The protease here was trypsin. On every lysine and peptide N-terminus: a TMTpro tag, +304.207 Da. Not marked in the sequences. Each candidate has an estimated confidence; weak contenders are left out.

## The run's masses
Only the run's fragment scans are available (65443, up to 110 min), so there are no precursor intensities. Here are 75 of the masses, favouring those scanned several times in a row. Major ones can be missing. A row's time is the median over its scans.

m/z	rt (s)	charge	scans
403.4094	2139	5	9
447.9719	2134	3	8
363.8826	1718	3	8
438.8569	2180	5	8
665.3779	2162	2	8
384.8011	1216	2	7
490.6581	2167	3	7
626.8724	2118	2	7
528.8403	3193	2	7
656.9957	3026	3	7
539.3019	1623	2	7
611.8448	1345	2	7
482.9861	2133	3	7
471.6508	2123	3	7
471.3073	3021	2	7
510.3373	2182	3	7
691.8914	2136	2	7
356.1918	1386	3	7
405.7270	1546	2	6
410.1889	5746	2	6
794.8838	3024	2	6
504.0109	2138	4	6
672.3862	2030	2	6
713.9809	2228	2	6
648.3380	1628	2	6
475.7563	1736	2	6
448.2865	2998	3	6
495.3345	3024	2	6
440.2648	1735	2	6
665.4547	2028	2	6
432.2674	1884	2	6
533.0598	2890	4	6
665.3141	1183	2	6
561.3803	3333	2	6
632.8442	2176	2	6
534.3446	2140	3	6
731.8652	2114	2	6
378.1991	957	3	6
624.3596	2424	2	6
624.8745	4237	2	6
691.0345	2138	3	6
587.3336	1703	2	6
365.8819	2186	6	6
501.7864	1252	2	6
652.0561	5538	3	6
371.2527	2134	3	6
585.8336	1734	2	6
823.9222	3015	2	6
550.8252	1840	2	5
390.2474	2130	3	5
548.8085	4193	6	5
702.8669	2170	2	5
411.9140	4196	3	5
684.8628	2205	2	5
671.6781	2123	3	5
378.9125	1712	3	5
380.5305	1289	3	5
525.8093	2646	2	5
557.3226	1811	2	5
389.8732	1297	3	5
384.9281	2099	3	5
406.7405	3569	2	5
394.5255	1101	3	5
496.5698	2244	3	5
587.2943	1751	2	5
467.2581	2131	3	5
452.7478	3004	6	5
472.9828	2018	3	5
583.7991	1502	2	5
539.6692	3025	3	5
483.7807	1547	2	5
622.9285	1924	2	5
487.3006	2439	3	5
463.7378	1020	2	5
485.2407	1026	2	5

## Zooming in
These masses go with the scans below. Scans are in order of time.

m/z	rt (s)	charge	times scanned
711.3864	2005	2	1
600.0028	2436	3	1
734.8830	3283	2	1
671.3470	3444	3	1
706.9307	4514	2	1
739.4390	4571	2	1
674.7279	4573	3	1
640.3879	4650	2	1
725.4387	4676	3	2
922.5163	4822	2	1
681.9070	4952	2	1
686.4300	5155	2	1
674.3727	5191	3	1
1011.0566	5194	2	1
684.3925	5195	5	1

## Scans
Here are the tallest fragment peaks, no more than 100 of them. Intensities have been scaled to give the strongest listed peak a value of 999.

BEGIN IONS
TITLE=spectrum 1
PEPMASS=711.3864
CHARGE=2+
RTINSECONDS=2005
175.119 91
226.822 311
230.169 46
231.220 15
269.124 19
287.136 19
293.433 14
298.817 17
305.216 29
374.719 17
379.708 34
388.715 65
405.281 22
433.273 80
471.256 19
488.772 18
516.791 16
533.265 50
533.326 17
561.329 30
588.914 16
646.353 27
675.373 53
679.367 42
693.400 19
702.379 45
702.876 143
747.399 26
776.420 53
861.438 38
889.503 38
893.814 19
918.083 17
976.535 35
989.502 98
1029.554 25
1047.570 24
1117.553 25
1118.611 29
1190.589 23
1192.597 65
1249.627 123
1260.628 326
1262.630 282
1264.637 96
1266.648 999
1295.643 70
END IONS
Peak assignments: 175.119 -> y1 | 533.265 -> y5 | 646.353 -> y6 | 747.399 -> y7 | 861.438 -> y8 | 989.502 -> y9 | 433.273 -> b1 | 561.329 -> b2 | 675.373 -> b3 | 776.420 -> b4 | 889.503 -> b5 | 976.535 -> b6 | 1047.570 -> b7 | 1118.611 -> b8 | 287.136 -> y2-NH3 | 1029.554 -> b7-H2O | 405.281 -> a1 | 702.379 -> prec-H2O++ | 702.876 -> prec-NH3++ | 305.216 -> intact tag
Sequence: QQNTLSAAER (99%)

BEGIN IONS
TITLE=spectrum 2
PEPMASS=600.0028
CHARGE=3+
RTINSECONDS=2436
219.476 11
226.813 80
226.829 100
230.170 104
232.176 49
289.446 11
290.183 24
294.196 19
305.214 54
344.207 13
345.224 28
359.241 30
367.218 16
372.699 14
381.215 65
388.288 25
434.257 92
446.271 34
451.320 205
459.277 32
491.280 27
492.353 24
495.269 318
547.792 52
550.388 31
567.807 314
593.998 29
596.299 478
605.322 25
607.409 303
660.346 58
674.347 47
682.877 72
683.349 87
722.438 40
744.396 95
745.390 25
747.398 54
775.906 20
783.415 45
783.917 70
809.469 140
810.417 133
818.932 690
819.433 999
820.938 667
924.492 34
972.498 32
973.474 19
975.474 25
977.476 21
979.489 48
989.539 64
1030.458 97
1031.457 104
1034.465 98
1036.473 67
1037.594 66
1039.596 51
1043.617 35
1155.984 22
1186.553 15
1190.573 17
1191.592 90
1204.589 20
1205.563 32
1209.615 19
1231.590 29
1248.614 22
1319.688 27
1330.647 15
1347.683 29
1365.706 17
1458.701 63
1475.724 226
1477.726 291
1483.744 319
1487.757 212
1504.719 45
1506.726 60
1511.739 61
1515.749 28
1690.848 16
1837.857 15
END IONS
Peak assignments: 451.320 -> y1 | 550.388 -> y2 | 607.409 -> y3 | 722.438 -> y4 | 809.469 -> y5 | 924.492 -> y6 | 682.877 -> y10++ | 434.257 -> b1 | 491.280 -> b2 | 605.322 -> b3 | 381.215 -> b4++ | 989.539 -> b6 | 495.269 -> b6++ | 1191.592 -> b8 | 596.299 -> b8++ | 1248.614 -> b9 | 1347.683 -> b10 | 674.347 -> b10++ | 744.396 -> b4-NH3 | 372.699 -> b4-NH3++ | 1231.590 -> b9-NH3 | 1330.647 -> b10-NH3 | 1319.688 -> a10 | 593.998 -> prec-H2O+++ | 305.214 -> intact tag
Sequence: EGNRLDSDGVK (99%)

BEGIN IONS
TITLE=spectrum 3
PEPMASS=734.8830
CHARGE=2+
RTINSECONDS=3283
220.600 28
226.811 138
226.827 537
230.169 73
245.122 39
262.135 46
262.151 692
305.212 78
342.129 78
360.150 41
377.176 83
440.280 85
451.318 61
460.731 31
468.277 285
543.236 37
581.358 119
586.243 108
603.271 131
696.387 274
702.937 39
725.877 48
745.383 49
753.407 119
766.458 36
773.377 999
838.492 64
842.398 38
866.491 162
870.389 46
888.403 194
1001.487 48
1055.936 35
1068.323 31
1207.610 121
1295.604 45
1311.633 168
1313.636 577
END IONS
Peak assignments: 262.151 -> y2 | 377.176 -> y3 | 603.271 -> y5 | 773.377 -> y7 | 888.403 -> y8 | 1001.487 -> y9 | 468.277 -> b1 | 581.358 -> b2 | 696.387 -> b3 | 753.407 -> b4 | 866.491 -> b5 | 1207.610 -> b8 | 245.122 -> y2-NH3 | 360.150 -> y3-NH3 | 586.243 -> y5-NH3 | 870.389 -> y8-H2O | 440.280 -> a1 | 838.492 -> a5 | 725.877 -> prec-H2O++ | 342.129 -> int. PED | 305.212 -> intact tag
Sequence: YLN[+0.9840]GIPEDSR (99%)

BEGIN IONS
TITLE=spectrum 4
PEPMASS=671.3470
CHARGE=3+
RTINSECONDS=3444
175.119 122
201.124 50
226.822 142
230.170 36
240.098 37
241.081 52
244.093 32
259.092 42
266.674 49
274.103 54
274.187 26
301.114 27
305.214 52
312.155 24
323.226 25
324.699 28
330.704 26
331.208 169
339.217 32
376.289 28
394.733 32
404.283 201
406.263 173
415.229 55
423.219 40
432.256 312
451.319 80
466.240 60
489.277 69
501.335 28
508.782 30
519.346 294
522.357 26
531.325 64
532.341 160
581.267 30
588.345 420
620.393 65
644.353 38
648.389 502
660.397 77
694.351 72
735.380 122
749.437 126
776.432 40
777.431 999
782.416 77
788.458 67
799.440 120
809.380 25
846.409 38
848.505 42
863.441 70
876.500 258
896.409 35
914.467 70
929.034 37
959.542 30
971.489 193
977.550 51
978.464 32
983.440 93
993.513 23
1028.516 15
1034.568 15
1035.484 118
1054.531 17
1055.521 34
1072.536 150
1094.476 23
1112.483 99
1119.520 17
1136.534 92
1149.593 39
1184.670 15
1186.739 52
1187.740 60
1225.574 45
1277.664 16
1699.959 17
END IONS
Peak assignments: 175.119 -> y1 | 274.187 -> y2 | 331.208 -> y3 | 432.256 -> y4 | 531.325 -> y5 | 588.345 -> y6 | 735.380 -> y7 | 863.441 -> y8 | 978.464 -> y9 | 1035.484 -> y10 | 1136.534 -> y11 | 406.263 -> b1 | 519.346 -> b2 | 648.389 -> b3 | 777.431 -> b4 | 876.500 -> b5 | 977.550 -> b6 | 1034.568 -> b7 | 1149.593 -> b8 | 1277.664 -> b9 | 415.229 -> y4-NH3 | 799.440 -> y8-CH4SO | 846.409 -> y8-NH3 | 423.219 -> y8-H2O++ | 914.467 -> y9-CH4SO | 971.489 -> y10-CH4SO | 1072.536 -> y11-CH4SO | 501.335 -> b2-H2O | 959.542 -> b6-H2O | 620.393 -> a3 | 749.437 -> a4 | 848.505 -> a5 | 201.124 -> int. VT | 241.081 -> int. EE-H2O | 244.093 -> int. DQ | 259.092 -> int. EE | 274.103 -> int. TGD | 301.114 -> int. GDQ | 305.214 -> intact tag
Sequence: TLEEVTGDQM[+15.9949]GVTGVR (99%)

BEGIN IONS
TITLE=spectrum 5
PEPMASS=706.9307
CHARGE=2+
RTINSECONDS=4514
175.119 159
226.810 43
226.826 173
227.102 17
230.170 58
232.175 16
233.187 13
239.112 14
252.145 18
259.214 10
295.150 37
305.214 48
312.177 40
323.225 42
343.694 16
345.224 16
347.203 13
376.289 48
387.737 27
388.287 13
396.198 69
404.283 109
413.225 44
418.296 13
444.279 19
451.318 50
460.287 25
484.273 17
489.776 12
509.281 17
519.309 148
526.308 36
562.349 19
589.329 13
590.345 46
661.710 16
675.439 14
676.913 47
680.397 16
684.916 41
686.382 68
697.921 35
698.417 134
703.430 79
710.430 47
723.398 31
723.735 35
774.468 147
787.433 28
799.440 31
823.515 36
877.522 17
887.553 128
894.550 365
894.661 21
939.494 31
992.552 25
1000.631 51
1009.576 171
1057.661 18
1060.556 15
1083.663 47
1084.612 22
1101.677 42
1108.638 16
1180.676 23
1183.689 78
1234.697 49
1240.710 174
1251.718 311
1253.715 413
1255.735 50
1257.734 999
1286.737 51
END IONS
Peak assignments: 175.119 -> y1 | 312.177 -> y2 | 413.225 -> y3 | 526.308 -> y4 | 710.430 -> y6 | 823.515 -> y7 | 894.550 -> y8 | 1009.576 -> y9 | 404.283 -> b1 | 519.309 -> b2 | 590.345 -> b3 | 703.430 -> b4 | 774.468 -> b5 | 887.553 -> b6 | 1000.631 -> b7 | 1101.677 -> b8 | 295.150 -> y2-NH3 | 396.198 -> y3-NH3 | 509.281 -> y4-NH3 | 347.203 -> y6-NH3++ | 877.522 -> y8-NH3 | 992.552 -> y9-NH3 | 1083.663 -> b8-H2O | 376.289 -> a1 | 562.349 -> a3 | 675.439 -> a4 | 697.921 -> prec-H2O++ | 698.417 -> prec-NH3++ | 305.214 -> intact tag
Sequence: VDALALITHR (99%)

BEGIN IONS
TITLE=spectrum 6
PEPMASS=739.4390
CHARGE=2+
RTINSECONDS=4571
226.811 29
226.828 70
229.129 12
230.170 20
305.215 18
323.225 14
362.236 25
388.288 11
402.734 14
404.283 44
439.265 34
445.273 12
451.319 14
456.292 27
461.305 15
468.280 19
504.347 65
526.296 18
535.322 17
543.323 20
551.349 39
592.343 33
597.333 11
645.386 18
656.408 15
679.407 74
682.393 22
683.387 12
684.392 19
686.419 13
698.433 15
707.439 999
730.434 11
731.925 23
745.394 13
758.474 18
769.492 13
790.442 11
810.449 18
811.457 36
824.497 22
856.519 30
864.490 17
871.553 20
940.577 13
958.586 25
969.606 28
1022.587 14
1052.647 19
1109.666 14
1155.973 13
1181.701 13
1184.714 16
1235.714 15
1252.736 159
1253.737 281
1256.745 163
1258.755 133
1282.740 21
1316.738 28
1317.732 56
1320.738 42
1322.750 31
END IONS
Peak assignments: 456.292 -> y4 | 543.323 -> y5 | 656.408 -> y6 | 769.492 -> y7 | 856.519 -> y8 | 969.606 -> y9 | 362.236 -> b1 | 1022.587 -> b7 | 229.129 -> y2-NH3 | 439.265 -> y4-NH3 | 526.296 -> y5-NH3 | 1052.647 -> y10-CH4SO | 445.273 -> b2-CH4SO | 645.386 -> b4-CH4SO | 758.474 -> b5-CH4SO | 871.553 -> b6-CH4SO | 958.586 -> b7-CH4SO | 707.439 -> prec-CH4SO++ | 730.434 -> prec-H2O++ | 305.215 -> intact tag
Sequence: GM[+15.9949]ISILSPLAR (90%)

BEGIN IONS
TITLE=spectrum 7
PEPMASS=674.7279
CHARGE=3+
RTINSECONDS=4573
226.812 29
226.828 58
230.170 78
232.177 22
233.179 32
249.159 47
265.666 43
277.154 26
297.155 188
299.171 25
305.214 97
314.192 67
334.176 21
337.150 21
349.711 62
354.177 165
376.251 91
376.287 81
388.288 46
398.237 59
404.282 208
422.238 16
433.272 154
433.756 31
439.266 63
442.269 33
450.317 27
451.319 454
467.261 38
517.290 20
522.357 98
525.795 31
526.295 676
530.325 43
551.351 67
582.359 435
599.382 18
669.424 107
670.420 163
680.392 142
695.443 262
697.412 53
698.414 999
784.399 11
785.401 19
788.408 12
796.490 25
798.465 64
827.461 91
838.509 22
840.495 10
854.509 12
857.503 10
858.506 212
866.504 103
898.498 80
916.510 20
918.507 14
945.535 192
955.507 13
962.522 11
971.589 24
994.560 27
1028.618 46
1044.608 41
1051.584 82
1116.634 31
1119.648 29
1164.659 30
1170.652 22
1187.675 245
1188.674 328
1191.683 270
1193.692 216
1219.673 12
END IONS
Peak assignments: 451.319 -> y1 | 582.359 -> y2 | 695.443 -> y3 | 858.506 -> y4 | 971.589 -> y5 | 1028.618 -> y6 | 376.251 -> b1 | 433.272 -> b2 | 530.325 -> b3 | 698.414 -> b5 | 866.504 -> b7 | 994.560 -> b8 | 1051.584 -> b9 | 1164.659 -> b10 | 840.495 -> y4-H2O | 670.420 -> a5 | 838.509 -> a7 | 249.159 -> int. LY-CO | 277.154 -> int. LY | 297.155 -> int. PAQ | 299.171 -> int. QGL | 334.176 -> int. GLY | 354.177 -> int. PAQG | 467.261 -> int. PAQGL | 305.214 -> intact tag
Sequence: AGPPAPAQGLYLMK (99%)

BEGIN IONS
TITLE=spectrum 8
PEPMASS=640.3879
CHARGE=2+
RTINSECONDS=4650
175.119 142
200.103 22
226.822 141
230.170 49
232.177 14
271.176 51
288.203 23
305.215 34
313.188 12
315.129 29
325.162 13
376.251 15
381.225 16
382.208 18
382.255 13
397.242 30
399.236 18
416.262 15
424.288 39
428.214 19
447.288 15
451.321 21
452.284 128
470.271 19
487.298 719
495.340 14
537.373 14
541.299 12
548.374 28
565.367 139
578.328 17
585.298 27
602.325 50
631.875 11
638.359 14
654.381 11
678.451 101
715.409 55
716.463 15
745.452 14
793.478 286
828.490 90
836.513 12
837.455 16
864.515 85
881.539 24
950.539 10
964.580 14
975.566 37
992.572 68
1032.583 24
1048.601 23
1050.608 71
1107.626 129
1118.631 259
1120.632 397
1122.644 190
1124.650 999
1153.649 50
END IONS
Peak assignments: 175.119 -> y1 | 288.203 -> y2 | 416.262 -> y3 | 487.298 -> y4 | 602.325 -> y5 | 715.409 -> y6 | 828.490 -> y7 | 452.284 -> b1 | 565.367 -> b2 | 678.451 -> b3 | 793.478 -> b4 | 864.515 -> b5 | 992.572 -> b6 | 271.176 -> y2-NH3 | 399.236 -> y3-NH3 | 470.271 -> y4-NH3 | 585.298 -> y5-NH3 | 424.288 -> a1 | 537.373 -> a2 | 964.580 -> a6 | 631.875 -> prec-NH3++ | 200.103 -> int. AQ | 313.188 -> int. AQL | 315.129 -> int. DAQ | 428.214 -> int. IDAQ | 305.215 -> intact tag
Sequence: FLIDAQLR (99%)

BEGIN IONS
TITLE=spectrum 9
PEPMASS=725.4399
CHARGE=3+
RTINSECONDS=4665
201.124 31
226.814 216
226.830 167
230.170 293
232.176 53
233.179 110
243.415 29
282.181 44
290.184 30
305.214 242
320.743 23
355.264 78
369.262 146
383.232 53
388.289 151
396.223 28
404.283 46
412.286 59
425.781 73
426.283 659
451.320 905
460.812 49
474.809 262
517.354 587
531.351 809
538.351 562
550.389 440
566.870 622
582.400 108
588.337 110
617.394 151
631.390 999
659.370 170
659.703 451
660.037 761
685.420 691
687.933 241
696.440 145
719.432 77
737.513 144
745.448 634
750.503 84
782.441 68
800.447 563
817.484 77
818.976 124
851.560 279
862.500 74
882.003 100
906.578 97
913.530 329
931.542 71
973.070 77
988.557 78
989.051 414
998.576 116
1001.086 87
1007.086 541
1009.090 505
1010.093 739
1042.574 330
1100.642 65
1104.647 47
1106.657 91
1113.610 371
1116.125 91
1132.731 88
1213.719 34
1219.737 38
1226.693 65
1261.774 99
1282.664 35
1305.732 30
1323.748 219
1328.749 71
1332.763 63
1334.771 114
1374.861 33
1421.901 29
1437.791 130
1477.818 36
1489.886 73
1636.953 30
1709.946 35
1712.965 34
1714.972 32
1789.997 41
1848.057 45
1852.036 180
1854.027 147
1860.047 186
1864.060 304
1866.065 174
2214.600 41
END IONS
Peak assignments: 451.320 -> y1 | 538.351 -> y2 | 685.420 -> y3 | 800.447 -> y4 | 913.530 -> y5 | 1042.574 -> y6 | 1113.610 -> y7 | 1226.693 -> y8 | 1323.748 -> y9 | 1437.791 -> y10 | 737.513 -> b1 | 369.262 -> b1++ | 851.560 -> b2 | 426.283 -> b2++ | 474.809 -> b3++ | 531.351 -> b4++ | 1132.731 -> b5 | 566.870 -> b5++ | 1261.774 -> b6 | 631.390 -> b6++ | 1374.861 -> b7 | 687.933 -> b7++ | 1489.886 -> b8 | 745.448 -> b8++ | 1636.953 -> b9 | 818.976 -> b9++ | 862.500 -> b10++ | 782.441 -> y4-H2O | 1305.732 -> y9-H2O | 719.432 -> prec-H2O+++ | 282.181 -> int. PLA | 396.223 -> int. NPLA | 305.214 -> intact tag
Sequence: KNPLAELDFSK (99%)

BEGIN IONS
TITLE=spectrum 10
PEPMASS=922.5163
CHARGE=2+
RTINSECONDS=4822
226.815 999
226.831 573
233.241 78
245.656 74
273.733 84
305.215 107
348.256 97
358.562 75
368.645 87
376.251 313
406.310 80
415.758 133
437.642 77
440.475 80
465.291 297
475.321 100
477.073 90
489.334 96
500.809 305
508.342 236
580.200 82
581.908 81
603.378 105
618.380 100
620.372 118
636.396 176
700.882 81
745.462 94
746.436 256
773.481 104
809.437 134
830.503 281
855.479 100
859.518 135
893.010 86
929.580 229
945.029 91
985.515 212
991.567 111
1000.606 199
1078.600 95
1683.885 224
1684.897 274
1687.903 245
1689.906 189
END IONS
Peak assignments: 508.342 -> y2 | 636.396 -> y3 | 985.515 -> y6 | 376.251 -> b1 | 489.334 -> b2 | 618.380 -> b3 | 746.436 -> b4 | 859.518 -> b5 | 348.256 -> a1 | 305.215 -> intact tag
Sequence: AIEQLMSMQGK (99%)

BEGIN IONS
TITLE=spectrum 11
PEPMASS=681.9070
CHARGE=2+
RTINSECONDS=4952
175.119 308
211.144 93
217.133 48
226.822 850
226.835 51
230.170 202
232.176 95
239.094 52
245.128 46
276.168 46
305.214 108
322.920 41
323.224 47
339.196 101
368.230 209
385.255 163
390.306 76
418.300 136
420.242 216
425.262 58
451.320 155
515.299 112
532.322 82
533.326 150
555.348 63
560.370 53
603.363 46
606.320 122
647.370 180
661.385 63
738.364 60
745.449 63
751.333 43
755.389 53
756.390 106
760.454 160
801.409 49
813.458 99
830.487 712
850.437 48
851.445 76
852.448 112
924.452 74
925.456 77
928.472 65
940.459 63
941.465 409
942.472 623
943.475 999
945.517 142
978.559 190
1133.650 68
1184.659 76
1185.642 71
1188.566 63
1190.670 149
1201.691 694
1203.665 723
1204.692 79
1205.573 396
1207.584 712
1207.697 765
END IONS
Peak assignments: 175.119 -> y1 | 385.255 -> y3 | 532.322 -> y4 | 603.363 -> y5 | 830.487 -> y7 | 945.517 -> y8 | 418.300 -> b1 | 533.326 -> b2 | 647.370 -> b3 | 760.454 -> b4 | 978.559 -> b6 | 368.230 -> y3-NH3 | 515.299 -> y4-NH3 | 813.458 -> y7-NH3 | 390.306 -> a1 | 305.214 -> intact tag
Sequence: LDNLAFPLR (99%)

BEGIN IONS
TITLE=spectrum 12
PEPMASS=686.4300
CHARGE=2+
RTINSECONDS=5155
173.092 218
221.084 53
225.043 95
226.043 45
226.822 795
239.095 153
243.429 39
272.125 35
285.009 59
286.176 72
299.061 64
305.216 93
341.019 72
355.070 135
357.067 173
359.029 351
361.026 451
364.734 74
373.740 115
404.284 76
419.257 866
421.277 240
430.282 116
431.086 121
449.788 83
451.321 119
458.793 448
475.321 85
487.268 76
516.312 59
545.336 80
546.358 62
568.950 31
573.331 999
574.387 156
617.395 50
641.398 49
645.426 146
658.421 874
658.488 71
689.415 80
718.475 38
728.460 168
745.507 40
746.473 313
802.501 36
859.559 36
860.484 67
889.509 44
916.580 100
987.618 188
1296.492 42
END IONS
Peak assignments: 173.092 -> y2 | 286.176 -> y3 | 404.284 -> b1 | 475.321 -> b2 | 574.387 -> b3 | 645.426 -> b4 | 746.473 -> b5 | 859.559 -> b6 | 916.580 -> b7 | 987.618 -> b8 | 728.460 -> b5-H2O | 718.475 -> a5 | 305.216 -> intact tag
Sequence: VAVATIGAVLPG (99%)

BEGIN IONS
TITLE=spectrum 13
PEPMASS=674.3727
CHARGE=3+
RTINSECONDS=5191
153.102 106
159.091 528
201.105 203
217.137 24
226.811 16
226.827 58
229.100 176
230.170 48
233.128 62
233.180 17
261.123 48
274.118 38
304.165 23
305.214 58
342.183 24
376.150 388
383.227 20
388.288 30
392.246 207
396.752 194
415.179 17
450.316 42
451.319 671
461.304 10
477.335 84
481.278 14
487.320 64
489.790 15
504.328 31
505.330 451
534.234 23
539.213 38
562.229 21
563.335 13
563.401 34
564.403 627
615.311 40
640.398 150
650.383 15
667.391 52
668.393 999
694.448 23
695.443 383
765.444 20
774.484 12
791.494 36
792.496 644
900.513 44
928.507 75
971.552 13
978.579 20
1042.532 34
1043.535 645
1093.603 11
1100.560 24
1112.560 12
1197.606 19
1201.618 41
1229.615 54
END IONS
Peak assignments: 451.319 -> y1 | 564.403 -> y2 | 695.443 -> y3 | 792.496 -> y4 | 396.752 -> y4++ | 978.579 -> y5 | 489.790 -> y5++ | 1093.603 -> y6 | 392.246 -> b1 | 505.330 -> b2 | 668.393 -> b3 | 765.444 -> b4 | 928.507 -> b5 | 1043.535 -> b6 | 1229.615 -> b7 | 774.484 -> y4-H2O | 481.278 -> y5-NH3++ | 487.320 -> b2-H2O | 650.383 -> b3-H2O | 477.335 -> a2 | 640.398 -> a3 | 900.513 -> a5 | 1201.618 -> a7 | 201.105 -> int. PM-CO | 229.100 -> int. PM | 233.128 -> int. YP-CO | 261.123 -> int. YP | 342.183 -> int. PMI | 376.150 -> int. PYD | 415.179 -> int. WPM | 539.213 -> int. YPYD | 562.229 -> int. PYDW | 159.091 -> immonium W | 305.214 -> intact tag
Sequence: SIYPYDWPMIK (99%)

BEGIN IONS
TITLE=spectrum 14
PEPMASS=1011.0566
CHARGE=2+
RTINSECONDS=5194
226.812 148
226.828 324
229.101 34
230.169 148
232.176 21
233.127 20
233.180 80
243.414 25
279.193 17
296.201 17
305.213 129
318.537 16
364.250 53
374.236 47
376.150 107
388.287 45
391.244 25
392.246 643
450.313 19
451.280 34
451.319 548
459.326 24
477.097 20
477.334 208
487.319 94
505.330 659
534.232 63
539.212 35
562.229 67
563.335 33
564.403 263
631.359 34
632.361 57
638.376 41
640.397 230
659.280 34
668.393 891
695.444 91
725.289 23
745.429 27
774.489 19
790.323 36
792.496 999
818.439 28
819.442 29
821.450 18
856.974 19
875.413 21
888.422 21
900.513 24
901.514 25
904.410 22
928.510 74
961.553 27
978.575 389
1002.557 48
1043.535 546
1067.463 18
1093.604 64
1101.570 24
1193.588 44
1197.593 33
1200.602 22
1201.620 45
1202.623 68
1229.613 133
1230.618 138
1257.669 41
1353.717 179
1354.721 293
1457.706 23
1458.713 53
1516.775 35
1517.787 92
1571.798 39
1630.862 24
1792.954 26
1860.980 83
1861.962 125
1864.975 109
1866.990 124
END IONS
Same neutral mass as scan 13, at another charge and at about the same time. The peaks in common include scan 13's b6, b7, y1, y2, y3, y4, y5 and y6.
Peak assignments: 451.319 -> y1 | 564.403 -> y2 | 695.444 -> y3 | 792.496 -> y4 | 978.575 -> y5 | 1093.604 -> y6 | 1353.717 -> y8 | 1516.775 -> y9 | 392.246 -> b1 | 505.330 -> b2 | 668.393 -> b3 | 928.510 -> b5 | 1043.535 -> b6 | 1229.613 -> b7 | 1457.706 -> b9 | 774.489 -> y4-H2O | 961.553 -> y5-NH3 | 487.319 -> b2-H2O | 364.250 -> a1 | 477.334 -> a2 | 640.397 -> a3 | 900.513 -> a5 | 1201.620 -> a7 | 229.101 -> int. PM | 376.150 -> int. PYD | 539.212 -> int. YPYD | 562.229 -> int. PYDW | 659.280 -> int. PYDWP | 790.323 -> int. PYDWPM | 305.213 -> intact tag | 901.514 -> a5 isotope | 1230.618 -> b7 isotope | 1354.721 -> y8 isotope
Sequence: SIYPYDWPMIK (99%)

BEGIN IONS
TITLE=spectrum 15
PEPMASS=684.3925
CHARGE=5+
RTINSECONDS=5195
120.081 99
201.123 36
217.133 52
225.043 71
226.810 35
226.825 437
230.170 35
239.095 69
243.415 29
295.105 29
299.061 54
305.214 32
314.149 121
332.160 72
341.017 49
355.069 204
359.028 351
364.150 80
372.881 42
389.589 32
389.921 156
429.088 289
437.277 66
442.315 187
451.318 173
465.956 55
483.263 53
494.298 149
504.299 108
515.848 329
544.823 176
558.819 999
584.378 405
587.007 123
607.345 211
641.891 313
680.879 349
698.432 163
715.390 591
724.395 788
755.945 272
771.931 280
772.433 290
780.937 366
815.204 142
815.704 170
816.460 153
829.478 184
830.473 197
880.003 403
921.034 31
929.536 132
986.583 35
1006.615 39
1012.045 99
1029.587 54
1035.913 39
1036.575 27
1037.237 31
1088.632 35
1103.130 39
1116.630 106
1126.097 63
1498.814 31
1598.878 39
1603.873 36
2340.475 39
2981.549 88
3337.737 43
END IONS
Peak assignments: 451.318 -> y1 | 442.315 -> y2++ | 515.848 -> y3++ | 584.378 -> y4++ | 389.921 -> y4+++ | 641.891 -> y5++ | 698.432 -> y6++ | 465.956 -> y6+++ | 755.945 -> y7++ | 504.299 -> y7+++ | 829.478 -> y8++ | 880.003 -> y9++ | 587.007 -> y9+++ | 929.536 -> y10++ | 1029.587 -> y12++ | 1103.130 -> y13++ | 437.277 -> b5++ | 494.298 -> b6++ | 1116.630 -> b7 | 558.819 -> b7++ | 607.345 -> b8++ | 680.879 -> b9++ | 724.395 -> b10++ | 780.937 -> b11++ | 830.473 -> b12++ | 1012.045 -> b15++ | 1126.097 -> b17++ | 715.390 -> b10-H2O++ | 771.931 -> b11-H2O++ | 1088.632 -> a7 | 201.123 -> int. SL | 314.149 -> int. PFS-H2O | 332.160 -> int. PFS | 364.150 -> int. TFD | 120.081 -> immonium F | 305.214 -> intact tag | 772.433 -> b11-H2O++ isotope
Sequence: RAEVLNEPFSLVTFDIDHFKK (99%)

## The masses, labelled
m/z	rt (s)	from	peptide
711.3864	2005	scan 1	QQNTLSAAER
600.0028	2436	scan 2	EGNRLDSDGVK
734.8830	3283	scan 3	YLN[+0.9840]GIPEDSR
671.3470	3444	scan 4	TLEEVTGDQM[+15.9949]GVTGVR
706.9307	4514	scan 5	VDALALITHR
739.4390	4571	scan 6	GM[+15.9949]ISILSPLAR
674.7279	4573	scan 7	AGPPAPAQGLYLMK
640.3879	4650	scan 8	FLIDAQLR
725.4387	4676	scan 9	KNPLAELDFSK
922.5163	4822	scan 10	AIEQLMSMQGK
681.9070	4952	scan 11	LDNLAFPLR
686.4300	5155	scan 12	VAVATIGAVLPG
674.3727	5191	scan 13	SIYPYDWPMIK
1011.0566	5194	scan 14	SIYPYDWPMIK
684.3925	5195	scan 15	RAEVLNEPFSLVTFDIDHFKK